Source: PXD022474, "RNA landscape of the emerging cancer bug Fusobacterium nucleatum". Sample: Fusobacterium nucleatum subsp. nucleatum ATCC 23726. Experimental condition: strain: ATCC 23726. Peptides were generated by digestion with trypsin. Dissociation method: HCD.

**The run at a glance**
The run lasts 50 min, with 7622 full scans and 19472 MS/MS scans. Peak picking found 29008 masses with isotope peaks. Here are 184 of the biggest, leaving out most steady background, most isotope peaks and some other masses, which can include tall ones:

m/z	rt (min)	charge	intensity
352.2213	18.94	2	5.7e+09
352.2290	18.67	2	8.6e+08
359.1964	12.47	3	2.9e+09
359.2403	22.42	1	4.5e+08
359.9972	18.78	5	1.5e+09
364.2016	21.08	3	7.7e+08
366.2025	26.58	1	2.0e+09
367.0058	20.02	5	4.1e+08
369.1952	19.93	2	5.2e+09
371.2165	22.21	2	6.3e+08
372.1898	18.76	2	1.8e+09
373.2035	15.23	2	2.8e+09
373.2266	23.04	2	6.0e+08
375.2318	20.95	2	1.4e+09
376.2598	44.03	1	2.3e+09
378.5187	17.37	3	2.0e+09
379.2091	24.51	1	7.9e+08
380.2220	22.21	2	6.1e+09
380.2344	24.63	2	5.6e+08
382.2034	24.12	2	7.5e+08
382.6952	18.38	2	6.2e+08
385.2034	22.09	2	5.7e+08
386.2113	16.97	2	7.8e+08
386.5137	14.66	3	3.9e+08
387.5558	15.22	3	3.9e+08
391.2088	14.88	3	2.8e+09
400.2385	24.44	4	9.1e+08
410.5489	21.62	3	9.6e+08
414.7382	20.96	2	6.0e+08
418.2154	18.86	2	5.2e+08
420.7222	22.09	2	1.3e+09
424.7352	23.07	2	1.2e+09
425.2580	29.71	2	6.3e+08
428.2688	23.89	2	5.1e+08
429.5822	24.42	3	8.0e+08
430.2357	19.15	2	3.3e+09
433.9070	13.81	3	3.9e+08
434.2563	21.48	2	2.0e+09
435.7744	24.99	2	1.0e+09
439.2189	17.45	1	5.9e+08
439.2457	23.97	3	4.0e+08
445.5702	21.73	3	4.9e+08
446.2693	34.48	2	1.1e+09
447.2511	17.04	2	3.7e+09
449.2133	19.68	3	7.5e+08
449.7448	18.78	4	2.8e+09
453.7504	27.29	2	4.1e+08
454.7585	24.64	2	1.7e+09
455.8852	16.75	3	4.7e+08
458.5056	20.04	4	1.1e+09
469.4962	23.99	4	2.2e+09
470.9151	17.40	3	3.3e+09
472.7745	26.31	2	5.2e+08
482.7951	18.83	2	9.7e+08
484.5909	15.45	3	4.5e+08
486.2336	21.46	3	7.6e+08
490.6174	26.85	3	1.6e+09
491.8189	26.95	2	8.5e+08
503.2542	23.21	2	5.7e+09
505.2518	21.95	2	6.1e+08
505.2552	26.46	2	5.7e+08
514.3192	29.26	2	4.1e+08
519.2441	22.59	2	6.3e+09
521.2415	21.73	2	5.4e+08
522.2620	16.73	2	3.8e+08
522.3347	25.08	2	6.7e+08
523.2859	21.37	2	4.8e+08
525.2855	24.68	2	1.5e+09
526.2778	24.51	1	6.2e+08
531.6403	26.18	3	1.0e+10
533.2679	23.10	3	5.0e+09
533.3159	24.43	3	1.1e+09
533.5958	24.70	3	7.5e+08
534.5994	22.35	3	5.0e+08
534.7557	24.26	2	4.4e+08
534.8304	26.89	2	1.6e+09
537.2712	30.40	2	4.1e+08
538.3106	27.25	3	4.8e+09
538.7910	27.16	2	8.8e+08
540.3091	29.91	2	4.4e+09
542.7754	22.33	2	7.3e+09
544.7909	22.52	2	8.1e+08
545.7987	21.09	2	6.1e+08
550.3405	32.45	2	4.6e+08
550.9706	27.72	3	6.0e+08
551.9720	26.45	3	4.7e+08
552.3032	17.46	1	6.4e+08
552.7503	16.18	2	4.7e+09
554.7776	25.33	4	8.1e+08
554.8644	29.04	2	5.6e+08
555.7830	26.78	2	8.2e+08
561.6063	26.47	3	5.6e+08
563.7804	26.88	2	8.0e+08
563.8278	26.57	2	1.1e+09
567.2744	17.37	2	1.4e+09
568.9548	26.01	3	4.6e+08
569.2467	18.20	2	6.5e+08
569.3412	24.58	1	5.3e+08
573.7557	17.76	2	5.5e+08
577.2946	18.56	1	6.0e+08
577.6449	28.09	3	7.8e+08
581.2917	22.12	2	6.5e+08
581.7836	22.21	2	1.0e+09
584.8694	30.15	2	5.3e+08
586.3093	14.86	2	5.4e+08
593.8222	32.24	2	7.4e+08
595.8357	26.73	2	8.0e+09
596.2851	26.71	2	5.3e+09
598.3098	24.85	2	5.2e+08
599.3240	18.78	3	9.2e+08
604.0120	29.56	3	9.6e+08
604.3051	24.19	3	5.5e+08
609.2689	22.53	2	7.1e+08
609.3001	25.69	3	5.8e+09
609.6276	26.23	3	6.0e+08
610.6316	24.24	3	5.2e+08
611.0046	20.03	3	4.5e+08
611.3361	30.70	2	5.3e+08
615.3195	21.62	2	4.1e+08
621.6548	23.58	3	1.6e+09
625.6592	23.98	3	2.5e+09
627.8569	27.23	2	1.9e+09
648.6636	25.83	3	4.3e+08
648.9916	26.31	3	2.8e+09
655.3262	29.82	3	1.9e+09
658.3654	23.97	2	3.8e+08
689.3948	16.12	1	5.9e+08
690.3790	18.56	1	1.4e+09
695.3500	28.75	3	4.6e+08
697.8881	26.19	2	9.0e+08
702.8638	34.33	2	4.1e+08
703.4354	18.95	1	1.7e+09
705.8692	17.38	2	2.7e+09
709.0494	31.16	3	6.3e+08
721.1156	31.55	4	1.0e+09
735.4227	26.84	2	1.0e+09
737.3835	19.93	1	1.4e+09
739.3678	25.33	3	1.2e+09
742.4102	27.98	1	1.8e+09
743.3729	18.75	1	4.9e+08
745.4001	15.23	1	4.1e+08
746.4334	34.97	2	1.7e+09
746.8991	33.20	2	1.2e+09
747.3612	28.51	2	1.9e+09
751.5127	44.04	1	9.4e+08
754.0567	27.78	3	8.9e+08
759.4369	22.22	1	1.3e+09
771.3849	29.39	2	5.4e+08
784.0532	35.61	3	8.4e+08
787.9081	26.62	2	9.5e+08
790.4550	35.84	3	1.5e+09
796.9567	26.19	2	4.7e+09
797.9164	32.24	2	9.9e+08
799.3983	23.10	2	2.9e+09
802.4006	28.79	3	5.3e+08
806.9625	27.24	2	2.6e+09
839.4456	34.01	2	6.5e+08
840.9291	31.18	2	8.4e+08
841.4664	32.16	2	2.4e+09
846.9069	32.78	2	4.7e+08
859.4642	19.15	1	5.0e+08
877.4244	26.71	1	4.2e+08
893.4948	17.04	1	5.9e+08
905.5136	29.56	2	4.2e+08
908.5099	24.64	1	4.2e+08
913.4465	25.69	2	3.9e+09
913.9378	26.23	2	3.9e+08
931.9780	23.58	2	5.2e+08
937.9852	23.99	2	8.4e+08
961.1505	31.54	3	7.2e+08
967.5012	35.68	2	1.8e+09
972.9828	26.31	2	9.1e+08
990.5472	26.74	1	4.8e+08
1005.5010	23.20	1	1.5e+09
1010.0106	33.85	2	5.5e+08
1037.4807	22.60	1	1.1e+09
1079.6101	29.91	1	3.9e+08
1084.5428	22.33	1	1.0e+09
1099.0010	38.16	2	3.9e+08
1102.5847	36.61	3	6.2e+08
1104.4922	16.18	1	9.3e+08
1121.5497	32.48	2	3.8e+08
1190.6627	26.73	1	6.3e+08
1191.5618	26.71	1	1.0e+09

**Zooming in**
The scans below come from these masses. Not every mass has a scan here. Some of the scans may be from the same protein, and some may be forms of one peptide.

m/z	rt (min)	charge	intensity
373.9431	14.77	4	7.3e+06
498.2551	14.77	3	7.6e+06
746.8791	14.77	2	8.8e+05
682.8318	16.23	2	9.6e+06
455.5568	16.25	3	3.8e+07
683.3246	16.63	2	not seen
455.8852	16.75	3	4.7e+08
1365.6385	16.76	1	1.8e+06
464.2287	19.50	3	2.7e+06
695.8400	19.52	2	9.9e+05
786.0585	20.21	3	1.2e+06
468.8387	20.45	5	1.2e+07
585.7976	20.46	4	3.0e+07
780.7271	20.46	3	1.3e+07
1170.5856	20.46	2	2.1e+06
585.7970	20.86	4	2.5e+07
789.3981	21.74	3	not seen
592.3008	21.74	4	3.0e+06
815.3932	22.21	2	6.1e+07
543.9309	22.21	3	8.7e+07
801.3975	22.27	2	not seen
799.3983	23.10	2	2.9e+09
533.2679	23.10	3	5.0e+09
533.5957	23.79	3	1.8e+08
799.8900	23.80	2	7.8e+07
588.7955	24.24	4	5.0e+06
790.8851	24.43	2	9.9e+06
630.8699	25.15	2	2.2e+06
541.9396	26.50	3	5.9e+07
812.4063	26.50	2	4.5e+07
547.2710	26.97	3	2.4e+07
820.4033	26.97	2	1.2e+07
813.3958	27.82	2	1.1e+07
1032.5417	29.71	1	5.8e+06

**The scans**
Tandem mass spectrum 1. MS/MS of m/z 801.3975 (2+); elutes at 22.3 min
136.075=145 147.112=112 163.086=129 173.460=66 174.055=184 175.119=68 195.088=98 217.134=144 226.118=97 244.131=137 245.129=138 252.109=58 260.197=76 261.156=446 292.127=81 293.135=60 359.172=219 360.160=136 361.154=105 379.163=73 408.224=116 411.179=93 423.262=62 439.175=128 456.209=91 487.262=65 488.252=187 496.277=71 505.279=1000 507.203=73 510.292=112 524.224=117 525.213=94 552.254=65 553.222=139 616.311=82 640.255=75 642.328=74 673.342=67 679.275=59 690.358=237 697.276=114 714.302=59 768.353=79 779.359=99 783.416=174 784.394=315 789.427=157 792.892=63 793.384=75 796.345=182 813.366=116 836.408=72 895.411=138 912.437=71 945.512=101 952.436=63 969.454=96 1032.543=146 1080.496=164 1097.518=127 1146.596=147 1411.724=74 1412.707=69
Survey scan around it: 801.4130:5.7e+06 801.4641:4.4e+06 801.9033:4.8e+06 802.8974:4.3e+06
ID: W(+3.99)AGHNSGVVGQPFNK [good, 90%]
Interpreted peaks: 147.112 = y1, 163.086 = a1, 195.088 = internal GH, 217.134 = internal PF-CO, 226.118 = internal QP, 244.131 = y2-NH3, 245.129 = internal PF, 252.109 = internal HN, 261.156 = y2, 359.172 = internal PFN, 408.224 = y3, 488.252 = y4-NH3, 505.279 = y4, 553.222 = b5-NH3, 616.311 = y5-NH3, 640.255 = b6-NH3, 642.328 = y12 2+, 673.342 = y6-NH3, 690.358 = y6, 697.276 = b7-NH3, 714.302 = b7, 789.427 = y7, 792.892 = parent-NH3 2+, 796.345 = b8-NH3, 813.366 = b8, 895.411 = b9-NH3, 912.437 = b9, 945.512 = y9, 952.436 = b10-NH3, 969.454 = b10, 1032.543 = y10, 1080.496 = b11-NH3, 1097.518 = b11, 1146.596 = y11, 1411.724 = y14

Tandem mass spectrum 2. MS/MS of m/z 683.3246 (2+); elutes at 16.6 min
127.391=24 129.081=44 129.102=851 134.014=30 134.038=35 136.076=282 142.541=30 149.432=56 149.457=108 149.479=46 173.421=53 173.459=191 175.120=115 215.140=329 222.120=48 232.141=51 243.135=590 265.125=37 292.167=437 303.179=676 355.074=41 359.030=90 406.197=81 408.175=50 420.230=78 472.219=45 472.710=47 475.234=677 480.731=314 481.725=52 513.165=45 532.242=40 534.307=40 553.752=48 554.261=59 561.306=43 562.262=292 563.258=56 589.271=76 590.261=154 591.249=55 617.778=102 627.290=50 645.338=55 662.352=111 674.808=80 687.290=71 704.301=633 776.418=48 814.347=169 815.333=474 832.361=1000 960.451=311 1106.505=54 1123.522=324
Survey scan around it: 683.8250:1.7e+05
ID: LEYKQNN(+0.98)GDAGR [good, 95%]
Interpreted peaks: 136.076 = immonium Y, 175.120 = y1, 215.140 = a2, 232.141 = y2, 243.135 = b2, 292.167 = internal YK, 303.179 = y3, 406.197 = b3, 408.175 = y8-NH3 2+, 472.219 = y9-NH3 2+, 475.234 = y5, 480.731 = y9 2+, 532.242 = b9 2+, 553.752 = y10-NH3 2+, 562.262 = y10 2+, 590.261 = y6, 617.778 = y11-H2O 2+, 662.352 = b5, 674.808 = parent-NH3 2+, 704.301 = y7, 814.347 = y8-H2O, 815.333 = y8-NH3, 832.361 = y8, 960.451 = y9, 1106.505 = y10-NH3, 1123.522 = y10

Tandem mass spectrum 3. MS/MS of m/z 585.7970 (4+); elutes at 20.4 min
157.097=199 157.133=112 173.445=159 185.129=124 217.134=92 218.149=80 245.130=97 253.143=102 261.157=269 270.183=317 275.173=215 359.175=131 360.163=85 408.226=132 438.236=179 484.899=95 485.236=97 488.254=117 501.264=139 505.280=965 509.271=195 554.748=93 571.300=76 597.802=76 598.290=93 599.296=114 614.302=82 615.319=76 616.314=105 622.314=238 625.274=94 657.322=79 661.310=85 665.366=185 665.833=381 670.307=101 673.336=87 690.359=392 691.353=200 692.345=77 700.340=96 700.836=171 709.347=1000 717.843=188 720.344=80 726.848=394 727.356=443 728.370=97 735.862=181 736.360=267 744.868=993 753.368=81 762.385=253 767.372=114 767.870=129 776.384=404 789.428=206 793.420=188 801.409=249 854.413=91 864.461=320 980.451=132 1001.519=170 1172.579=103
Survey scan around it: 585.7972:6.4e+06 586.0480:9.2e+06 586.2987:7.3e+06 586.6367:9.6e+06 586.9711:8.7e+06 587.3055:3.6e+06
ID: LGYQHKW(+15.99)AGHNSGVVGQPFNK [speculative, 35%]; alternatively something else [fair, 65%]
Interpreted peaks: 253.143 = y4 2+, 261.157 = y2, 359.175 = internal PFN, 408.226 = y3, 484.899 = b13 3+, 485.236 = b13 3+ isotope, 488.254 = y4-NH3, 505.280 = y4, 571.300 = a5, 597.802 = b10 2+, 599.296 = b5, 616.314 = y5-NH3, 673.336 = y6-NH3, 690.359 = y6, 717.843 = b13-H2O 2+, 726.848 = b13 2+, 727.356 = b13 2+ isotope, 767.372 = b14-H2O 2+, 767.870 = b14-NH3 2+, 776.384 = b14 2+, 789.428 = y7

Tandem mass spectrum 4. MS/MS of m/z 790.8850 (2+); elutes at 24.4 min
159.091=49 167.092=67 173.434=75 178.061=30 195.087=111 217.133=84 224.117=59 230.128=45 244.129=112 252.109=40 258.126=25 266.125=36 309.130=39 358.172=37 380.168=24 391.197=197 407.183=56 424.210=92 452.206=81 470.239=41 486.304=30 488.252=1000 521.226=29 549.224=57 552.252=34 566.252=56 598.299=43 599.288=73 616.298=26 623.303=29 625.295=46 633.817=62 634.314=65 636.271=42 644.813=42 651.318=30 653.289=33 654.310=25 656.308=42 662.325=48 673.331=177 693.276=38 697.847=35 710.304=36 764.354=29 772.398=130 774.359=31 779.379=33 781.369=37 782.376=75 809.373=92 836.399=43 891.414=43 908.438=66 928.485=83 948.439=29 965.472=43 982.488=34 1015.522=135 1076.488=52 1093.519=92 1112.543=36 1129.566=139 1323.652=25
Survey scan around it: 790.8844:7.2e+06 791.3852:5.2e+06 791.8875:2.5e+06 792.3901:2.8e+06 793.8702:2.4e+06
ID: WAGHNSGVVGQPFN(-17.03)K [fair, 75%]; alternatively something else [speculative, 25%]
Interpreted peaks: 159.091 = immonium W, 167.092 = internal GH-CO, 195.087 = internal GH, 230.128 = a2, 244.129 = y2, 252.109 = internal HN, 258.126 = b2, 266.125 = internal AGH, 309.130 = internal GHN, 358.172 = internal NSGV, 380.168 = internal AGHN, 391.197 = y3, 424.210 = a4, 452.206 = b4, 470.239 = y4-H2O, 488.252 = y4, 549.224 = b5-NH3, 566.252 = b5, 599.288 = y5-NH3, 625.295 = y12-NH3 2+, 633.817 = y12 2+, 634.314 = y12 2+ isotope, 653.289 = b6, 656.308 = y6-NH3, 662.325 = y13 2+, 673.331 = y6, 693.276 = b7-NH3, 697.847 = y14 2+, 710.304 = b7, 772.398 = y7, 782.376 = parent-NH3 2+, 809.373 = b8, 891.414 = b9-NH3, 908.438 = b9, 928.485 = y9, 948.439 = b10-NH3, 965.472 = b10, 1015.522 = y10, 1076.488 = b11-NH3, 1093.519 = b11, 1112.543 = y11-NH3, 1129.566 = y11, 1323.652 = y13

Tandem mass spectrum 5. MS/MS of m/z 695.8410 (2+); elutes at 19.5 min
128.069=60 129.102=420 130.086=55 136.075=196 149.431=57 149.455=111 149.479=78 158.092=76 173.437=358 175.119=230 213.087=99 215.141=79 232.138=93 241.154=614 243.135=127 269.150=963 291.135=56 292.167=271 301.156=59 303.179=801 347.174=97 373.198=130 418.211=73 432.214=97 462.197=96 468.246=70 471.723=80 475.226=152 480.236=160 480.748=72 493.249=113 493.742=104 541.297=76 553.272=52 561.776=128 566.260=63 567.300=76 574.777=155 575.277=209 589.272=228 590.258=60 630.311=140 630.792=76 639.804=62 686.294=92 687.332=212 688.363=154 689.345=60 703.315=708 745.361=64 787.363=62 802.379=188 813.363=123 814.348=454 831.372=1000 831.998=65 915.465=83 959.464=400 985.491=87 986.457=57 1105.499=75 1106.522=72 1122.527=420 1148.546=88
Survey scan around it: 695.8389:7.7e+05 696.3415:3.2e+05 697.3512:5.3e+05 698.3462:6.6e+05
Compared with scan 2, the neutral mass is about 25.03 Da heavier. The peaks in common include that scan's y1, y2, y3 and y5.
ID: (+26.02)-LEYKQNNGDAGR [good, 90%]
Interpreted peaks: 136.075 = immonium Y, 158.092 = y1-NH3, 175.119 = y1, 232.138 = y2, 241.154 = a2, 269.150 = b2, 292.167 = internal YK, 303.179 = y3, 418.211 = y4, 432.214 = b3, 471.723 = y9-NH3 2+, 475.226 = y5, 480.236 = y9 2+, 561.776 = y10 2+, 589.272 = y6, 686.294 = y7-NH3, 687.332 = parent-NH3 2+, 688.363 = b5, 703.315 = y7, 813.363 = y8-H2O, 814.348 = y8-NH3, 831.372 = y8, 959.464 = y9, 1105.499 = y10-NH3, 1122.527 = y10

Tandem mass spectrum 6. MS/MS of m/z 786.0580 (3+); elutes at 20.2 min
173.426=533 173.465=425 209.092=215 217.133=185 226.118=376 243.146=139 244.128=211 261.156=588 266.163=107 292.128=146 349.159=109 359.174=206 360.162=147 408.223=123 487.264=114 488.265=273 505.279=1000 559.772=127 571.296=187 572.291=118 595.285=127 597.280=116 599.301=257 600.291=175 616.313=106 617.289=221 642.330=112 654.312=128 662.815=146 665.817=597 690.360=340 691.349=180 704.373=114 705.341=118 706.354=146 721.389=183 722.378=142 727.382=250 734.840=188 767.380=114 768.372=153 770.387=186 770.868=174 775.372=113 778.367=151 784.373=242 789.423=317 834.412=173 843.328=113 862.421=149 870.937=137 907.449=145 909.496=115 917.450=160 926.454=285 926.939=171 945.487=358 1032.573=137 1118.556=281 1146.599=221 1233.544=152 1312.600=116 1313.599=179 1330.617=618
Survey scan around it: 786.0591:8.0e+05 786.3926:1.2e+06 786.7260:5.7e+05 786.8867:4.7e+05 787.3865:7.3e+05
Against scan 1, the neutral mass is about 754.37 Da heavier. Recurring here: that scan's y2, y3, y4, y6, y7, y11 and y12 2+.
ID: LGYQHKW(+31.99)AGHNSGVVGQPFNK [good, 85%]; alternatively something else [speculative, 15%]
Interpreted peaks: 243.146 = y2-H2O, 244.128 = y2-NH3, 261.156 = y2, 359.174 = internal PFN, 408.223 = y3, 487.264 = y4-H2O, 505.279 = y4, 597.280 = b10-NH3 2+, 599.301 = b5, 616.313 = y5-NH3, 642.330 = y12 2+, 654.312 = b11-NH3 2+, 662.815 = b11 2+, 690.360 = y6, 706.354 = y14 2+, 727.382 = b6, 734.840 = b13 2+, 775.372 = b14-H2O 2+, 784.373 = b14 2+, 789.423 = y7, 862.421 = b16 2+, 870.937 = y16-NH3 2+, 917.450 = b17-H2O 2+, 926.454 = b17 2+, 1146.599 = y11

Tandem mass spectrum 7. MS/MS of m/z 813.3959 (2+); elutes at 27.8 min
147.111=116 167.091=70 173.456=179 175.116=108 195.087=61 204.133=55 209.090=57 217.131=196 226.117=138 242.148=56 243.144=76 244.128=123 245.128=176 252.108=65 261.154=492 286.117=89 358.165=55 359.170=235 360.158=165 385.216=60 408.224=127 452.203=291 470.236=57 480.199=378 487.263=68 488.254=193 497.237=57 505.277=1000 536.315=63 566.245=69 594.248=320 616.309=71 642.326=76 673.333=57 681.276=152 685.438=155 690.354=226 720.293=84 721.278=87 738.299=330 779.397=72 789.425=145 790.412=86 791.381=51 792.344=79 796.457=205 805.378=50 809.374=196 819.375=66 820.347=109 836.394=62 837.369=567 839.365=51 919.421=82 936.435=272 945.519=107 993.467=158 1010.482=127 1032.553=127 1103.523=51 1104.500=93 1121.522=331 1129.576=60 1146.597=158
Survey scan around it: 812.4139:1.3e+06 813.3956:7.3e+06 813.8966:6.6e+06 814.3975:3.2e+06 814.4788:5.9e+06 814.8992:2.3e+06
Compared with scan 1, this peptide measures about 24.00 Da heavier. Recurring here: that scan's y3, y4, y6, y7, y9, y10, y11 and y12 2+. Shifted by that mass: scan 1's b7 to 738.299, b8 to 837.369, b9 to 936.435, b10 to 993.467, b11 to 1121.522.
ID: (+27.99)-WAGHNSGVVGQPFNK [good, 90%]
Interpreted peaks: 147.111 = y1, 195.087 = internal GH, 226.117 = internal QP, 243.144 = y2-H2O, 244.128 = y2-NH3, 245.128 = internal PF, 252.108 = internal HN, 261.154 = y2, 286.117 = b2, 359.170 = internal PFN, 408.224 = y3, 452.203 = a4, 480.199 = b4, 488.254 = y4-NH3, 497.237 = b10 2+, 505.277 = y4, 566.245 = a5, 594.248 = b5, 616.309 = y5-NH3, 642.326 = y12 2+, 673.333 = y6-NH3, 681.276 = b6, 690.354 = y6, 720.293 = b7-H2O, 721.278 = b7-NH3, 738.299 = b7, 789.425 = y7, 809.374 = a8, 820.347 = b8-NH3, 837.369 = b8, 919.421 = b9-NH3, 936.435 = b9, 945.519 = y9, 993.467 = b10, 1032.553 = y10, 1103.523 = b11-H2O, 1104.500 = b11-NH3, 1121.522 = b11, 1129.576 = y11-NH3, 1146.597 = y11

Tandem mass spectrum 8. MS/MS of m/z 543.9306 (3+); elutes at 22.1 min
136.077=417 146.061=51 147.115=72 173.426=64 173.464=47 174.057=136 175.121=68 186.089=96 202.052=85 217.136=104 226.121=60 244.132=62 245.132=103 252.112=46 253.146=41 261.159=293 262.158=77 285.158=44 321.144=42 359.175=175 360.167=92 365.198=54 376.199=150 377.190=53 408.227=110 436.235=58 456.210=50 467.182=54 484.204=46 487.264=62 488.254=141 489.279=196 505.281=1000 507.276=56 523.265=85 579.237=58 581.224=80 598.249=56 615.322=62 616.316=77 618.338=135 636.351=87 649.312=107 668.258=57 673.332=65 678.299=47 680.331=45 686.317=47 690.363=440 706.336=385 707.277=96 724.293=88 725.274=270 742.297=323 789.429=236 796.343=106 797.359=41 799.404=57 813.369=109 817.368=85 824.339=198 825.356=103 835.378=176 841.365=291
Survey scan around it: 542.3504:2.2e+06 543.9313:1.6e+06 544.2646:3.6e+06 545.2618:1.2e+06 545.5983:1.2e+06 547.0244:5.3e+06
Against scan 6, the neutral mass is about 726.38 Da lighter. Recurring here: that scan's y2, y3, y4, y6 and y7.
ID: W(+31.99)AGHNSGVVGQPFNK [good, 90%]
Interpreted peaks: 147.115 = y1, 186.089 = internal GQ, 217.136 = internal PF-CO, 226.121 = internal QP, 244.132 = y2-NH3, 245.132 = internal PF, 252.112 = internal HN, 253.146 = y4 2+, 261.159 = y2, 285.158 = internal VGQ, 359.175 = internal PFN, 408.227 = y3, 436.235 = y8-NH3 2+, 484.204 = b4, 488.254 = y4-NH3, 505.281 = y4, 598.249 = b5, 616.316 = y5-NH3, 673.332 = y6-NH3, 690.363 = y6, 724.293 = b7-H2O, 725.274 = b7-NH3, 742.297 = b7, 789.429 = y7, 813.369 = a8, 824.339 = b8-NH3, 841.365 = b8

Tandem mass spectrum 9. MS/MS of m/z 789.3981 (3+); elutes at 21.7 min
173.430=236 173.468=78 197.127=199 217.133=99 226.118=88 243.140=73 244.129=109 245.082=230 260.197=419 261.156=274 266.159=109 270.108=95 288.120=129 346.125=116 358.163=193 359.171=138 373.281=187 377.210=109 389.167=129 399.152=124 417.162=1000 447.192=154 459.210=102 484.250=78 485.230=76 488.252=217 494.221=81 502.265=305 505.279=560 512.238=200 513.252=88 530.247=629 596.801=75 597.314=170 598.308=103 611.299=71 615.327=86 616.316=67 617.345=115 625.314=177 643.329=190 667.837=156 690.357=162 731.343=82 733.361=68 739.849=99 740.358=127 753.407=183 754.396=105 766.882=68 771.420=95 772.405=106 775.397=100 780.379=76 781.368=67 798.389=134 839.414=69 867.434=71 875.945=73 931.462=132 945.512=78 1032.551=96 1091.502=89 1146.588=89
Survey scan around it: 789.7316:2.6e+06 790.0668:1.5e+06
ID: (+42.01)-LGYQHKWAGHNSGVVGQPFNK [tentative, 40%]; alternatively something else [tentative, 60%]
Interpreted peaks: 244.129 = y2-NH3, 261.156 = y2, 359.171 = internal PFN, 488.252 = y4-NH3, 505.279 = y4, 616.316 = y5-NH3, 690.357 = y6, 731.343 = b13-NH3 2+, 739.849 = b13 2+, 772.405 = y7-NH3, 780.379 = b14-H2O 2+, 867.434 = b16 2+, 931.462 = b17 2+, 945.512 = y9, 1032.551 = y10, 1146.588 = y11

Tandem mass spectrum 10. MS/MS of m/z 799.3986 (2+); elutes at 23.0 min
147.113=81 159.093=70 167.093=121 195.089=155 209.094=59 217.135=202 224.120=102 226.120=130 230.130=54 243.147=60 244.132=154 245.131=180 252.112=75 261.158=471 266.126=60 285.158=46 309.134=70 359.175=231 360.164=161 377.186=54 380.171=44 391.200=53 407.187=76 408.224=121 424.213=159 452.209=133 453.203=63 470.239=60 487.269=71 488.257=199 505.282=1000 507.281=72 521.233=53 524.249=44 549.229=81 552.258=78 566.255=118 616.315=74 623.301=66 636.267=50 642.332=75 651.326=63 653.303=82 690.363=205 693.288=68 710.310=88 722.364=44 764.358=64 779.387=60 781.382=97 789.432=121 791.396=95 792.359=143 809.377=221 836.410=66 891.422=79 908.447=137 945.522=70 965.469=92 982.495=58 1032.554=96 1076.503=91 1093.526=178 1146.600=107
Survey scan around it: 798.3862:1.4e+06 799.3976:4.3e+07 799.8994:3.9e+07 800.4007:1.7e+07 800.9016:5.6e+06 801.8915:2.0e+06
Relative to scan 1, this peptide measures about 4.00 Da lighter. Recurring here: scan 1's y3, y4, y6, y7, y9, y10, y11 and y12 2+. Moved by the same mass: scan 1's b7 to 710.310, b8 to 809.377, b9 to 908.447, b10 to 965.469, b11 to 1093.526.
ID: WAGHNSGVVGQPFNK [firm, 99%]
Interpreted peaks: 147.113 = y1, 159.093 = immonium W, 167.093 = internal GH-CO, 195.089 = internal GH, 217.135 = internal PF-CO, 226.120 = internal QP, 230.130 = a2, 243.147 = y2-H2O, 244.132 = y2-NH3, 245.131 = internal PF, 252.112 = internal HN, 261.158 = y2, 266.126 = internal AGH, 285.158 = internal VGQ, 309.134 = internal GHN, 359.175 = internal PFN, 380.171 = internal AGHN, 391.200 = y3-NH3, 408.224 = y3, 424.213 = a4, 452.209 = b4, 487.269 = y4-H2O, 488.257 = y4-NH3, 505.282 = y4, 549.229 = b5-NH3, 566.255 = b5, 616.315 = y5-NH3, 642.332 = y12 2+, 690.363 = y6, 693.288 = b7-NH3, 710.310 = b7, 781.382 = a8, 789.432 = y7, 792.359 = b8-NH3, 809.377 = b8, 891.422 = b9-NH3, 908.447 = b9, 945.522 = y9, 965.469 = b10, 1032.554 = y10, 1076.503 = b11-NH3, 1093.526 = b11, 1146.600 = y11

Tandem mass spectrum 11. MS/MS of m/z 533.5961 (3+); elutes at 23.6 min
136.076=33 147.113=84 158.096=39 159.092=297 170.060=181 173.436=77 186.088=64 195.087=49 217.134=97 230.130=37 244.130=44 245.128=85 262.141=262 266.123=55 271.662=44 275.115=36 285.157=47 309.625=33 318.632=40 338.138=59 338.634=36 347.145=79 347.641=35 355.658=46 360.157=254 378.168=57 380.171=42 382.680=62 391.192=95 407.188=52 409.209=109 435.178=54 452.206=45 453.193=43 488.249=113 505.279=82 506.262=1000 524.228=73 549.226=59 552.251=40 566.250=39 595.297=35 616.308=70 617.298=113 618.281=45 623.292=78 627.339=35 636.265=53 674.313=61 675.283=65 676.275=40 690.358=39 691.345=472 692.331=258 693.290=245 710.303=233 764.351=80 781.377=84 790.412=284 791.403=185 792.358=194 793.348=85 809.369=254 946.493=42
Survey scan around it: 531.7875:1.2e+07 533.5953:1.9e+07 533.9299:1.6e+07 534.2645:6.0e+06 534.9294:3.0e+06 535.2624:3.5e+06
Compared with scan 10, the neutral mass is about 0.98 Da heavier. Shared peaks include scan 10's b4, b5, b7, b8 and y1. Shifted by that mass: scan 10's y2 to 262.141, y3 to 409.209, y4 to 506.262, y6 to 691.345, y7 to 790.412.
ID: WAGHNSGVVGQPFN(+0.98)K [firm, 99%]
Interpreted peaks: 147.113 = y1, 159.092 = immonium W, 186.088 = internal GQ, 195.087 = internal GH, 217.134 = internal PF-CO, 230.130 = a2, 244.130 = y2-H2O, 245.128 = internal PF, 262.141 = y2, 275.115 = b5-NH3 2+, 285.157 = internal VGQ, 318.632 = b6-NH3 2+, 347.145 = b7-NH3 2+, 355.658 = b7 2+, 360.157 = internal PFN(+0.98), 380.171 = internal AGHN, 409.209 = y3, 452.206 = b4, 488.249 = y4-H2O, 506.262 = y4, 549.226 = b5-NH3, 566.250 = b5, 617.298 = y5-NH3, 674.313 = y6-NH3, 691.345 = y6, 710.303 = b7, 781.377 = a8, 790.412 = y7, 809.369 = b8, 946.493 = y9

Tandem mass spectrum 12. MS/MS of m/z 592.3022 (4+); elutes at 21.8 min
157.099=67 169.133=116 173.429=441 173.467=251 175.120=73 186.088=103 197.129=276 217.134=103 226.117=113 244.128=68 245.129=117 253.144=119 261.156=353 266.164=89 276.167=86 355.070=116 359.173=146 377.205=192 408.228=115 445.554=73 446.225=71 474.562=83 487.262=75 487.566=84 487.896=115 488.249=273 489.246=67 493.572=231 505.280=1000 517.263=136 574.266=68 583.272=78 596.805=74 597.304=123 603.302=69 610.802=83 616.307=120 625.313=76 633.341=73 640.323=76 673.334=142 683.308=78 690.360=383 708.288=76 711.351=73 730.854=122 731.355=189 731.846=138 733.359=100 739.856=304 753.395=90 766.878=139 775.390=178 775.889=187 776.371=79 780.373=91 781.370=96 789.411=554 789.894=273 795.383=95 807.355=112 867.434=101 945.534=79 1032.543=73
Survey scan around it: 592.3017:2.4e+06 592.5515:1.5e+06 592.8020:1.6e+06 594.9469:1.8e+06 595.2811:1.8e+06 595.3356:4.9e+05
Relative to scan 6, this peptide measures about 10.03 Da heavier. The peaks in common include scan 6's y2, y3, y4 and y6. Shifted by that mass, divided by the ion's charge: scan 6's b13 2+ to 739.856, b16 2+ to 867.434.
ID: (+42.01)-LGYQHKWAGHNSGVVGQPFNK [good, 85%]; alternatively something else [speculative, 15%]
Interpreted peaks: 157.099 = internal GV, 186.088 = internal GQ, 217.134 = internal PF-CO, 244.128 = y2-NH3, 245.129 = internal PF, 253.144 = y4 2+, 261.156 = y2, 266.164 = internal HK, 359.173 = internal PFN, 408.228 = y3, 445.554 = b11 3+, 474.562 = b12 3+, 488.249 = y4-NH3, 493.572 = b13 3+, 505.280 = y4, 610.802 = b10 2+, 616.307 = y5-NH3, 633.341 = y5, 673.334 = y6-NH3, 690.360 = y6, 711.351 = b12 2+, 730.854 = b13-H2O 2+, 731.355 = b13-NH3 2+, 739.856 = b13 2+, 780.373 = b14-H2O 2+, 867.434 = b16 2+, 945.534 = y9, 1032.543 = y10

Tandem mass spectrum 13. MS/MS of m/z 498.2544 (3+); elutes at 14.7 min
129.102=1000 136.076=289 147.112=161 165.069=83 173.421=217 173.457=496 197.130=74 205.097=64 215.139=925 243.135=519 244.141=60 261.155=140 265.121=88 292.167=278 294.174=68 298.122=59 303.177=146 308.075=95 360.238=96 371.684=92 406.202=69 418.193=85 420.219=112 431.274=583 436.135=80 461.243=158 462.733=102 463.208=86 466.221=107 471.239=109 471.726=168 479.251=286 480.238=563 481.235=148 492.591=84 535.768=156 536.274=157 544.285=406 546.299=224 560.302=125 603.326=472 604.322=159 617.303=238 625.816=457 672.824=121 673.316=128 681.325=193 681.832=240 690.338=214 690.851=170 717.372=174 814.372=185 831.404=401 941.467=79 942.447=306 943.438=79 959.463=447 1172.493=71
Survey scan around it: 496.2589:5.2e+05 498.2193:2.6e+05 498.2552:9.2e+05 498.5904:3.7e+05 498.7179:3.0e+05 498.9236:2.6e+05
Relative to scan 2, this peptide measures about 127.11 Da heavier. Recurring here: scan 2's b2 and b3. Moved by the same mass, divided by the ion's charge: scan 2's y6 to 717.372 (y7 here), y7 to 831.404 (y8 here), y8 to 959.463 (y9 here), y9 2+ to 544.285 (y10 2+ here), y10 2+ to 625.816 (y11 2+ here).
ID: LEYKQNNGDAGRK [firm, 99%]
Interpreted peaks: 129.102 = y1-H2O, 136.076 = immonium Y, 147.112 = y1, 215.139 = a2, 243.135 = b2, 292.167 = internal YK, 360.238 = y3, 406.202 = b3, 431.274 = y4, 471.239 = y9-H2O 2+, 471.726 = y9-NH3 2+, 480.238 = y9 2+, 535.768 = y10-NH3 2+, 536.274 = y10-NH3 2+ isotope, 544.285 = y10 2+, 546.299 = y5, 603.326 = y6, 617.303 = y11-NH3 2+, 625.816 = y11 2+, 681.325 = y12-H2O 2+, 681.832 = y12-NH3 2+, 690.338 = y12 2+, 717.372 = y7, 814.372 = y8-NH3, 831.404 = y8, 941.467 = y9-H2O, 942.447 = y9-NH3, 959.463 = y9

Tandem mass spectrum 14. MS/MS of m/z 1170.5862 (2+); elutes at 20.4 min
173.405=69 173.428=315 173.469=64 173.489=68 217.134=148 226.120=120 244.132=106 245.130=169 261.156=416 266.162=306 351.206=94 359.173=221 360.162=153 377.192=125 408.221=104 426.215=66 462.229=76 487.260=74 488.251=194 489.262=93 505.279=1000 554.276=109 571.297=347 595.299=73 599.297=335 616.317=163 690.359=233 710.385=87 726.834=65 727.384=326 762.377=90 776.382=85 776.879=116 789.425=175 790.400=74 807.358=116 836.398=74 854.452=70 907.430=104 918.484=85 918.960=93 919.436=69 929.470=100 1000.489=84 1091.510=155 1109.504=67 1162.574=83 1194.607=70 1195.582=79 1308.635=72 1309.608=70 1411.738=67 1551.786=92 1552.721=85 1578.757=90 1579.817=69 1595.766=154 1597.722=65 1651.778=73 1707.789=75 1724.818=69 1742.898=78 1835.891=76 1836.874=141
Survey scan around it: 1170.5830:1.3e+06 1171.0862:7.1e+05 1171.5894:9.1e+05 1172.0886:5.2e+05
Relative to scan 6, this peptide measures about 15.99 Da lighter. Recurring here: scan 6's b5, b6, y2, y3, y4, y6 and y7. Shifted by that mass, divided by the ion's charge: scan 6's b13 2+ to 726.834, b14 2+ to 776.382.
ID: LGYQHKW(+15.99)AGHNSGVVGQPFNK [good, 90%]
Interpreted peaks: 217.134 = internal PF-CO, 226.120 = internal QP, 244.132 = y2-NH3, 245.130 = internal PF, 261.156 = y2, 266.162 = internal HK, 359.173 = internal PFN, 408.221 = y3, 462.229 = b4, 488.251 = y4-NH3, 505.279 = y4, 571.297 = a5, 599.297 = b5, 616.317 = y5-NH3, 690.359 = y6, 726.834 = b13 2+, 727.384 = b6, 776.382 = b14 2+, 776.879 = b14 2+ isotope, 789.425 = y7, 929.470 = b7, 1000.489 = b8, 1308.635 = b11, 1595.766 = y15-H2O, 1724.818 = y16-NH3, 1835.891 = b17

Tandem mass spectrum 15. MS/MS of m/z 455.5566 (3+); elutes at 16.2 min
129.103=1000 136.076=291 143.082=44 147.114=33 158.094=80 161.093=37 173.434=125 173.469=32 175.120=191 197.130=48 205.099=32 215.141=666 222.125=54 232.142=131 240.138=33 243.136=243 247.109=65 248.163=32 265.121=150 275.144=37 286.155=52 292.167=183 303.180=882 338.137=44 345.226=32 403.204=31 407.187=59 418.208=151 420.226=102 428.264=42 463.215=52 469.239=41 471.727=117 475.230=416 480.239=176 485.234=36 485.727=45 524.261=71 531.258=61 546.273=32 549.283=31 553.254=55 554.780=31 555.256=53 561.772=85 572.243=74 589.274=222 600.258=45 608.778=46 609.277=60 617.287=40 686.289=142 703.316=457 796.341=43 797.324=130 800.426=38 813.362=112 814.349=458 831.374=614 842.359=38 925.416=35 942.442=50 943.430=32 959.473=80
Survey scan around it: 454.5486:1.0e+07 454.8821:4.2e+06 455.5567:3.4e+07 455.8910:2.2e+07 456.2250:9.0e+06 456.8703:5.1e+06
Relative to scan 2, this peptide measures about 0.99 Da lighter. Shared peaks include that scan's b2, y1, y2, y3 and y5. Shifted by that mass, divided by the ion's charge: scan 2's y6 to 589.274, y7 to 703.316, y8 to 831.374, y9 to 959.473, y9 2+ to 480.239.
ID: LEYKQNNGDAGR [firm, 99%]
Interpreted peaks: 136.076 = immonium Y, 158.094 = y1-NH3, 175.120 = y1, 215.141 = a2, 232.142 = y2, 243.136 = b2, 286.155 = y3-NH3, 292.167 = internal YK, 303.180 = y3, 407.187 = y8-H2O 2+, 418.208 = y4, 420.226 = internal YKQ, 471.727 = y9-NH3 2+, 475.230 = y5, 480.239 = y9 2+, 553.254 = y10-NH3 2+, 561.772 = y10 2+, 572.243 = y6-NH3, 589.274 = y6, 617.287 = y11-H2O 2+, 686.289 = y7-NH3, 703.316 = y7, 813.362 = y8-H2O, 814.349 = y8-NH3, 831.374 = y8, 942.442 = y9-NH3, 959.473 = y9

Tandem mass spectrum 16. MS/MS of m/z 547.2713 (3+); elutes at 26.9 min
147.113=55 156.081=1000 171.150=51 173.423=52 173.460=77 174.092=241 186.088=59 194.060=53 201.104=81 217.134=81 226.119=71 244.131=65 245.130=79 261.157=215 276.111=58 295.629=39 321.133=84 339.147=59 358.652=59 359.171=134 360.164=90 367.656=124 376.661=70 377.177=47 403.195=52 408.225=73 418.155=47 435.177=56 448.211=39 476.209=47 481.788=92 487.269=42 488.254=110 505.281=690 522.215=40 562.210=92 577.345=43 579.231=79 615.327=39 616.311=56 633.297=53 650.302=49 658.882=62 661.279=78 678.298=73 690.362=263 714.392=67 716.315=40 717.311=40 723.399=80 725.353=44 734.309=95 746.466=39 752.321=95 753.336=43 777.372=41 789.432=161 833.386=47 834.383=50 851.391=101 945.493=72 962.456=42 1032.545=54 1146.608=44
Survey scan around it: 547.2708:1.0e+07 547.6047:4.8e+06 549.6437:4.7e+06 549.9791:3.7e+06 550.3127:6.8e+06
Compared with scan 10, this peptide measures about 42.01 Da heavier. Shared peaks include scan 10's y1, y2, y3, y4, y6, y7, y10 and y11. Shifted by that mass: that scan's b7 to 752.321, b8 to 851.391.
ID: (+42.01)-WAGHNSGVVGQPFNK [good, 90%]
Interpreted peaks: 147.113 = y1, 201.104 = a1, 244.131 = y2-NH3, 261.157 = y2, 295.629 = b5-H2O 2+, 339.147 = b3-H2O, 367.656 = b7-H2O 2+, 376.661 = b7 2+, 408.225 = y3, 476.209 = b4-H2O, 487.269 = y4-H2O, 488.254 = y4-NH3, 505.281 = y4, 616.311 = y5-NH3, 690.362 = y6, 734.309 = b7-H2O, 752.321 = b7, 789.432 = y7, 833.386 = b8-H2O, 834.383 = b8-H2O isotope, 851.391 = b8, 1032.545 = y10, 1146.608 = y11

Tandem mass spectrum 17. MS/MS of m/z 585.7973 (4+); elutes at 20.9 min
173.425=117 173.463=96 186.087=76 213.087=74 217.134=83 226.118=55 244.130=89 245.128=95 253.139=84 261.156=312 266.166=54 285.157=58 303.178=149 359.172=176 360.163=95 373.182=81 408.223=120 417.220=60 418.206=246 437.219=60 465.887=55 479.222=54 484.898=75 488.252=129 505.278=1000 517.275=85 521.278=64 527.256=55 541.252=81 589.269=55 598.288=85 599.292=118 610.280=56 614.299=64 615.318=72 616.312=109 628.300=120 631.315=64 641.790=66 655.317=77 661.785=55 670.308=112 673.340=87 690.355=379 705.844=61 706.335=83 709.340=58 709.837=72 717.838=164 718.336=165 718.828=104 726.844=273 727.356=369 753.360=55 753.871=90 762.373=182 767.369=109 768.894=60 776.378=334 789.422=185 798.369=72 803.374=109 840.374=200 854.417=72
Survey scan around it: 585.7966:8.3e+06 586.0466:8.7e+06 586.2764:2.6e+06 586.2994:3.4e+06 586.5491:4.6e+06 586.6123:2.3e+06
ID: LGYQHKW(+15.99)AGHNSGVVGQPFNK [speculative, 30%]; alternatively something else [fair, 70%]
Interpreted peaks: 186.087 = internal GQ, 217.134 = internal PF-CO, 226.118 = internal QP, 244.130 = y2-NH3, 245.128 = internal PF, 253.139 = y4 2+, 261.156 = y2, 285.157 = internal VGQ, 359.172 = internal PFN, 408.223 = y3, 465.887 = b12 3+, 484.898 = b13 3+, 488.252 = y4-NH3, 505.278 = y4, 589.269 = b10-NH3 2+, 599.292 = b5, 616.312 = y5-NH3, 673.340 = y6-NH3, 690.355 = y6, 717.838 = b13-H2O 2+, 718.336 = b13-NH3 2+, 726.844 = b13 2+, 767.369 = b14-H2O 2+, 776.378 = b14 2+, 789.422 = y7, 854.417 = b16 2+

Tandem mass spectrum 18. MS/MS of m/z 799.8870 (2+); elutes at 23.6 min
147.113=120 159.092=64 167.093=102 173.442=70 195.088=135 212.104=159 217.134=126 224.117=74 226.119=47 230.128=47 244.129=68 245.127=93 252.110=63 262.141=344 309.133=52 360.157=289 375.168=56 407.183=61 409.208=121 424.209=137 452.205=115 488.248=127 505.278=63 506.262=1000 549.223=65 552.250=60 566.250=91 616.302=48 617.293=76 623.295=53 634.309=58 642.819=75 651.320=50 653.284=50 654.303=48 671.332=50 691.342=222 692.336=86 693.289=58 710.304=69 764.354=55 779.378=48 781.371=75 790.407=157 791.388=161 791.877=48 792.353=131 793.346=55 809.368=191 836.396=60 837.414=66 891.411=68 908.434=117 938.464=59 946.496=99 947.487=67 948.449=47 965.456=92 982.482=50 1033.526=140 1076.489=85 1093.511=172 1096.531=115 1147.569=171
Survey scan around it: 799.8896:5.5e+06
Same neutral mass as scan 11, at another charge and at about the same time. Shared peaks include scan 11's b8, y1, y2, y3, y4, y6, y7 and y9.
ID: WAGHNSGVVGQPFN(+0.98)K [firm, 99%]
Interpreted peaks: 147.113 = y1, 159.092 = immonium W, 167.093 = internal GH-CO, 195.088 = internal GH, 217.134 = internal PF-CO, 226.119 = internal QP, 230.128 = a2, 244.129 = y2-H2O, 245.127 = internal PF, 252.110 = internal HN, 262.141 = y2, 309.133 = internal GHN, 360.157 = internal PFN(+0.98), 409.208 = y3, 424.209 = a4, 452.205 = b4, 488.248 = y4-H2O, 506.262 = y4, 549.223 = b5-NH3, 566.250 = b5, 617.293 = y5-NH3, 634.309 = y5, 642.819 = y12 2+, 653.284 = b6, 671.332 = y13 2+, 691.342 = y6, 710.304 = b7, 781.371 = a8, 790.407 = y7, 791.388 = parent-NH3 2+, 792.353 = b8-NH3, 809.368 = b8, 891.411 = b9-NH3, 908.434 = b9, 946.496 = y9, 948.449 = b10-NH3, 965.456 = b10, 1033.526 = y10, 1076.489 = b11-NH3, 1093.511 = b11, 1147.569 = y11

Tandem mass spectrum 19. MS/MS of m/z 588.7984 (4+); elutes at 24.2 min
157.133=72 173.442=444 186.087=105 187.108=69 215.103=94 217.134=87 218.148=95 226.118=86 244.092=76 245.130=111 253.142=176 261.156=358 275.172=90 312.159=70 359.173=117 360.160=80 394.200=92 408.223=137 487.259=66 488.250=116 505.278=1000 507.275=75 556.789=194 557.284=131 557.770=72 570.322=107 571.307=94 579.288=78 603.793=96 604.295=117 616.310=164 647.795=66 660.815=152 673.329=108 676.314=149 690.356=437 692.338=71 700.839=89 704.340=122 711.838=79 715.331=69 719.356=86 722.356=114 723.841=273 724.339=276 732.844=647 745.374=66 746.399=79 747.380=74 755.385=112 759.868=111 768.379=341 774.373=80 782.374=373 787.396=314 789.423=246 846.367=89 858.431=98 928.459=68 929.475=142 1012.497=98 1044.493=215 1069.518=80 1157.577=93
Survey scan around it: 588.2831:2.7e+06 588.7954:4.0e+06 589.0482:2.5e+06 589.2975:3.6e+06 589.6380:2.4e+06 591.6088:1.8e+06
Compared with scan 7, this peptide measures about 726.39 Da heavier. Recurring here: scan 7's y2, y3, y4, y6 and y7. Shifted by that mass: that scan's b2 to 1012.497 (b8 here).
ID: (+27.99)-LGYQHKWAGHNSGVVGQPFNK [tentative, 55%]; alternatively LGYQHK(+27.99)WAGHNSGVVGQPFNK [speculative, 35%]
Positional isomers that this scan does not fully resolve.
Interpreted peaks under the best match: 186.087 = internal GQ, 217.134 = internal PF-CO, 226.118 = internal QP, 245.130 = internal PF, 253.142 = y4 2+, 261.156 = y2, 359.173 = internal PFN, 408.223 = y3, 488.250 = y4-NH3, 505.278 = y4, 557.284 = internal YQHK, 603.793 = b10 2+, 604.295 = b10 2+ isotope, 616.310 = y5-NH3, 660.815 = b11 2+, 673.329 = y6-NH3, 690.356 = y6, 723.841 = b13-H2O 2+, 724.339 = b13-H2O 2+ isotope, 732.844 = b13 2+, 755.385 = b6, 782.374 = b14 2+, 789.423 = y7, 1012.497 = b8, 1069.518 = b9

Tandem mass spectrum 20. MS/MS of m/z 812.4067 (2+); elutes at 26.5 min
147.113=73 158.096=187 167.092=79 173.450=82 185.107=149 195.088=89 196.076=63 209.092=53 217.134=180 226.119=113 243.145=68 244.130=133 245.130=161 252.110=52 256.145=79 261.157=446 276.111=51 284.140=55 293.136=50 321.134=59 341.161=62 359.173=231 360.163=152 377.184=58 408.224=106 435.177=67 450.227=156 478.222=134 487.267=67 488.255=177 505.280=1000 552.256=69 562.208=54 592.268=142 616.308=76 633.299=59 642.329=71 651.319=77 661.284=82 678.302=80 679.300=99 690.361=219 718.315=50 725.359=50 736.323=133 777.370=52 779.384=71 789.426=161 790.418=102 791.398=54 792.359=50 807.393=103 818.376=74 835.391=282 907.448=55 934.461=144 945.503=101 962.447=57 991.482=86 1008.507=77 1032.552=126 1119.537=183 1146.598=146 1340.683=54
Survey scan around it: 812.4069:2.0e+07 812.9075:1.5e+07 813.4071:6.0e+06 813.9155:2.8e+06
Relative to scan 10, the neutral mass is about 26.02 Da heavier. The peaks in common include that scan's y2, y3, y4, y6, y7, y10, y11 and y12 2+. Moved by the same mass: that scan's b4 to 478.222, b5 to 592.268, b7 to 736.323, b8 to 835.391, b9 to 934.461.
ID: (+26.02)-WAGHNSGVVGQPFNK [good, 90%]
Interpreted peaks: 147.113 = y1, 167.092 = internal GH-CO, 185.107 = a1, 195.088 = internal GH, 217.134 = internal PF-CO, 226.119 = internal QP, 243.145 = y2-H2O, 244.130 = y2-NH3, 245.130 = internal PF, 252.110 = internal HN, 256.145 = a2, 261.157 = y2, 284.140 = b2, 341.161 = b3, 359.173 = internal PFN, 408.224 = y3, 450.227 = a4, 478.222 = b4, 487.267 = y4-H2O, 488.255 = y4-NH3, 505.280 = y4, 592.268 = b5, 616.308 = y5-NH3, 642.329 = y12 2+, 661.284 = b6-H2O, 679.300 = b6, 690.361 = y6, 718.315 = b7-H2O, 736.323 = b7, 789.426 = y7, 807.393 = a8, 818.376 = b8-NH3, 835.391 = b8, 934.461 = b9, 991.482 = b10, 1032.552 = y10, 1119.537 = b11, 1146.598 = y11, 1340.683 = y13

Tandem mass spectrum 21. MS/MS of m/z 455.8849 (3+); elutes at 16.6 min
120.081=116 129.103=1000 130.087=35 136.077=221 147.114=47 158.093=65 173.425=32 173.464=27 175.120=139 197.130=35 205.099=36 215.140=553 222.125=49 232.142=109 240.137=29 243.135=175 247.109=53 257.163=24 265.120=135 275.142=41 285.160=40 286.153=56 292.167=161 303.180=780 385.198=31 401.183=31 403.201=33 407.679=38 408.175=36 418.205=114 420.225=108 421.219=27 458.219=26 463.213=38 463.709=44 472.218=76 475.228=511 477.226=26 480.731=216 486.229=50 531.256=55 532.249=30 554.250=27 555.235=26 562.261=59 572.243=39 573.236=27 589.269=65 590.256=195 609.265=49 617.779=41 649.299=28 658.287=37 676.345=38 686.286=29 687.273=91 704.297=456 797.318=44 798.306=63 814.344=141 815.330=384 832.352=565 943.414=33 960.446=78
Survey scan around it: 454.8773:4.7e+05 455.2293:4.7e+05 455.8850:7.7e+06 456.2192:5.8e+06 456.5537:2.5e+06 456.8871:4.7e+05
Same neutral mass as scan 2, at another charge and at about the same time. Recurring here: scan 2's y3, y5, y6, y7, y8, y9, y9 2+ and y10 2+.
ID: LEYKQNN(+0.98)GDAGR [good, 95%]
Interpreted peaks: 136.077 = immonium Y, 158.093 = y1-NH3, 175.120 = y1, 215.140 = a2, 232.142 = y2, 243.135 = b2, 257.163 = internal KQ, 286.153 = y3-NH3, 292.167 = internal YK, 303.180 = y3, 401.183 = y4-NH3, 407.679 = y8-H2O 2+, 418.205 = y4, 420.225 = internal YKQ, 472.218 = y9-NH3 2+, 475.228 = y5, 480.731 = y9 2+, 486.229 = internal KQNN(+0.98), 562.261 = y10 2+, 572.243 = y6-H2O, 590.256 = y6, 617.779 = y11-H2O 2+, 686.286 = y7-H2O, 687.273 = y7-NH3, 704.297 = y7, 814.344 = y8-H2O, 815.330 = y8-NH3, 832.352 = y8, 960.446 = y9

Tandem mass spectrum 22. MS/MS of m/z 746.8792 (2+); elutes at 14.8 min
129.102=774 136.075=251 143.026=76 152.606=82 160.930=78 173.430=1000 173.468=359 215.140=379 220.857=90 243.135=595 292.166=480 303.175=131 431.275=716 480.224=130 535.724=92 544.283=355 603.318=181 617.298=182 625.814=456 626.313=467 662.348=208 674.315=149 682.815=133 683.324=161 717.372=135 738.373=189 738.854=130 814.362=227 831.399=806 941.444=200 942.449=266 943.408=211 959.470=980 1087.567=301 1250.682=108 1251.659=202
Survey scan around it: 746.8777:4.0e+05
The same neutral mass as scan 13, in a different charge state and at about the same time. The peaks in common include that scan's b2, y4, y6, y7, y8, y9, y10 2+ and y11 2+.
ID: LEYKQNNGDAGRK [firm, 99%]
Interpreted peaks: 129.102 = y1-H2O, 136.075 = immonium Y, 215.140 = a2, 243.135 = b2, 292.166 = internal YK, 431.275 = y4, 544.283 = y10 2+, 603.318 = y6, 617.298 = y11-NH3 2+, 625.814 = y11 2+, 626.313 = y11 2+ isotope, 662.348 = b5, 717.372 = y7, 738.373 = parent-NH3 2+, 831.399 = y8, 941.444 = y9-H2O, 942.449 = y9-NH3, 959.470 = y9, 1087.567 = y10

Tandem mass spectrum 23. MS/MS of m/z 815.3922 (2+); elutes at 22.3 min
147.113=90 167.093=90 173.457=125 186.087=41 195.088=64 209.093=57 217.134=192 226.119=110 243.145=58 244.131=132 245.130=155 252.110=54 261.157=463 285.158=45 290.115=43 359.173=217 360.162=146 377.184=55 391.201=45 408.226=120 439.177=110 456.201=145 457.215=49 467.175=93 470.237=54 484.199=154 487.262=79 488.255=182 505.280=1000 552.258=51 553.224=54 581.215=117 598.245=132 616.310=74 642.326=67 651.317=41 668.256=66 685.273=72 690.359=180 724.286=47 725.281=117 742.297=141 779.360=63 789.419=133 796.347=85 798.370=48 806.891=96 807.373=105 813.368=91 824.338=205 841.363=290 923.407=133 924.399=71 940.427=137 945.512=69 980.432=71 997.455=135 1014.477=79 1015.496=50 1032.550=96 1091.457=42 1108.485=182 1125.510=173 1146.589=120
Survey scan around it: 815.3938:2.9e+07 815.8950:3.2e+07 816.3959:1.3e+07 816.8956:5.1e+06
The same neutral mass as scan 8, in a different charge state and at about the same time. The peaks in common include scan 8's b7, b8, y1, y2, y3, y4, y6 and y7.
ID: W(+31.99)AGHNSGVVGQPFNK [good, 85%]; alternatively something else [speculative, 15%]
Interpreted peaks: 147.113 = y1, 167.093 = internal GH-CO, 186.087 = internal GQ, 195.088 = internal GH, 217.134 = internal PF-CO, 226.119 = internal QP, 243.145 = y2-H2O, 244.131 = y2-NH3, 245.130 = internal PF, 252.110 = internal HN, 261.157 = y2, 285.158 = internal VGQ, 290.115 = b2, 359.173 = internal PFN, 391.201 = y3-NH3, 408.226 = y3, 456.201 = a4, 484.199 = b4, 488.255 = y4-NH3, 505.280 = y4, 581.215 = b5-NH3, 598.245 = b5, 616.310 = y5-NH3, 642.326 = y12 2+, 685.273 = b6, 690.359 = y6, 724.286 = b7-H2O, 742.297 = b7, 789.419 = y7, 806.891 = parent-NH3 2+, 813.368 = a8, 824.338 = b8-NH3, 841.363 = b8, 923.407 = b9-NH3, 940.427 = b9, 945.512 = y9, 980.432 = b10-NH3, 997.455 = b10, 1032.550 = y10, 1108.485 = b11-NH3, 1125.510 = b11, 1146.589 = y11

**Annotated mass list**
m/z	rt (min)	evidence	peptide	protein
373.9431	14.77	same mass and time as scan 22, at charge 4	LEYKQNNGDAGRK	Major outer membrane protein (D5RCR8)
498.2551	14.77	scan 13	LEYKQNNGDAGRK	Major outer membrane protein (D5RCR8)
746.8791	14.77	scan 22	LEYKQNNGDAGRK	Major outer membrane protein (D5RCR8)
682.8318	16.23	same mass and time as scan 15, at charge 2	LEYKQNNGDAGR	Major outer membrane protein (D5RCR8)
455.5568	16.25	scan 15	LEYKQNNGDAGR	Major outer membrane protein (D5RCR8)
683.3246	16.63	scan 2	LEYKQNN(+0.98)GDAGR	Major outer membrane protein (D5RCR8)
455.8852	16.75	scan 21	LEYKQNN(+0.98)GDAGR	Major outer membrane protein (D5RCR8)
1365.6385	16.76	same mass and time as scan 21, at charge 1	LEYKQNN(+0.98)GDAGR	Major outer membrane protein (D5RCR8)
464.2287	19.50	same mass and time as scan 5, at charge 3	(+26.02)-LEYKQNNGDAGR	Major outer membrane protein (D5RCR8)
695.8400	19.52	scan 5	(+26.02)-LEYKQNNGDAGR	Major outer membrane protein (D5RCR8)
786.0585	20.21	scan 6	LGYQHKW(+31.99)AGHNSGVVGQPFNK	Major outer membrane protein (D5RCR8)
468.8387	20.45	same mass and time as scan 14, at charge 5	LGYQHKW(+15.99)AGHNSGVVGQPFNK	Major outer membrane protein (D5RCR8)
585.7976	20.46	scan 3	LGYQHKW(+15.99)AGHNSGVVGQPFNK (only a guess)	Major outer membrane protein (D5RCR8), if the peptide is right
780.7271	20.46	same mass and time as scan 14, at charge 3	LGYQHKW(+15.99)AGHNSGVVGQPFNK	Major outer membrane protein (D5RCR8)
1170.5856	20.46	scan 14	LGYQHKW(+15.99)AGHNSGVVGQPFNK	Major outer membrane protein (D5RCR8)
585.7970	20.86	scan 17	LGYQHKW(+15.99)AGHNSGVVGQPFNK (only a guess)	Major outer membrane protein (D5RCR8), if the peptide is right
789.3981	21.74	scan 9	(+42.01)-LGYQHKWAGHNSGVVGQPFNK (only a guess)	Major outer membrane protein (D5RCR8), if the peptide is right
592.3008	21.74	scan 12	(+42.01)-LGYQHKWAGHNSGVVGQPFNK	Major outer membrane protein (D5RCR8)
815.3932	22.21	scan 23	W(+31.99)AGHNSGVVGQPFNK	Major outer membrane protein (D5RCR8)
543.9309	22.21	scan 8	W(+31.99)AGHNSGVVGQPFNK	Major outer membrane protein (D5RCR8)
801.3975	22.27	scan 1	W(+3.99)AGHNSGVVGQPFNK	Major outer membrane protein (D5RCR8)
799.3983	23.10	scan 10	WAGHNSGVVGQPFNK	Major outer membrane protein (D5RCR8)
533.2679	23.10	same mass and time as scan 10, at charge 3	WAGHNSGVVGQPFNK	Major outer membrane protein (D5RCR8)
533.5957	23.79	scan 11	WAGHNSGVVGQPFN(+0.98)K	Major outer membrane protein (D5RCR8)
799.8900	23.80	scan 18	WAGHNSGVVGQPFN(+0.98)K	Major outer membrane protein (D5RCR8)
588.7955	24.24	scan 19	(+27.99)-LGYQHKWAGHNSGVVGQPFNK (site uncertain)	Major outer membrane protein (D5RCR8)
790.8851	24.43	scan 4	WAGHNSGVVGQPFN(-17.03)K (uncertain)	Major outer membrane protein (D5RCR8), if the peptide is right
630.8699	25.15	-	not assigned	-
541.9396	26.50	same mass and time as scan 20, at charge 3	(+26.02)-WAGHNSGVVGQPFNK	Major outer membrane protein (D5RCR8)
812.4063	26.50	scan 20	(+26.02)-WAGHNSGVVGQPFNK	Major outer membrane protein (D5RCR8)
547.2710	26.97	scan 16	(+42.01)-WAGHNSGVVGQPFNK	Major outer membrane protein (D5RCR8)
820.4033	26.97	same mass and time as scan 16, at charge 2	(+42.01)-WAGHNSGVVGQPFNK	Major outer membrane protein (D5RCR8)
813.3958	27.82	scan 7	(+27.99)-WAGHNSGVVGQPFNK	Major outer membrane protein (D5RCR8)
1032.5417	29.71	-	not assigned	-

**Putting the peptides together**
- Scans 1, 2, 5, 6, 7, 8, 10, 11, 12, 13, 14, 15, 16, 18, 19, 20, 21, 22 and 23: 4 peptides of Major outer membrane protein (HMPREF0397_1003, D5RCR8). These scans cover residues 153-165 and 194-214 of its 368 residues. Scans 3, 4, 9 and 17 may belong here too.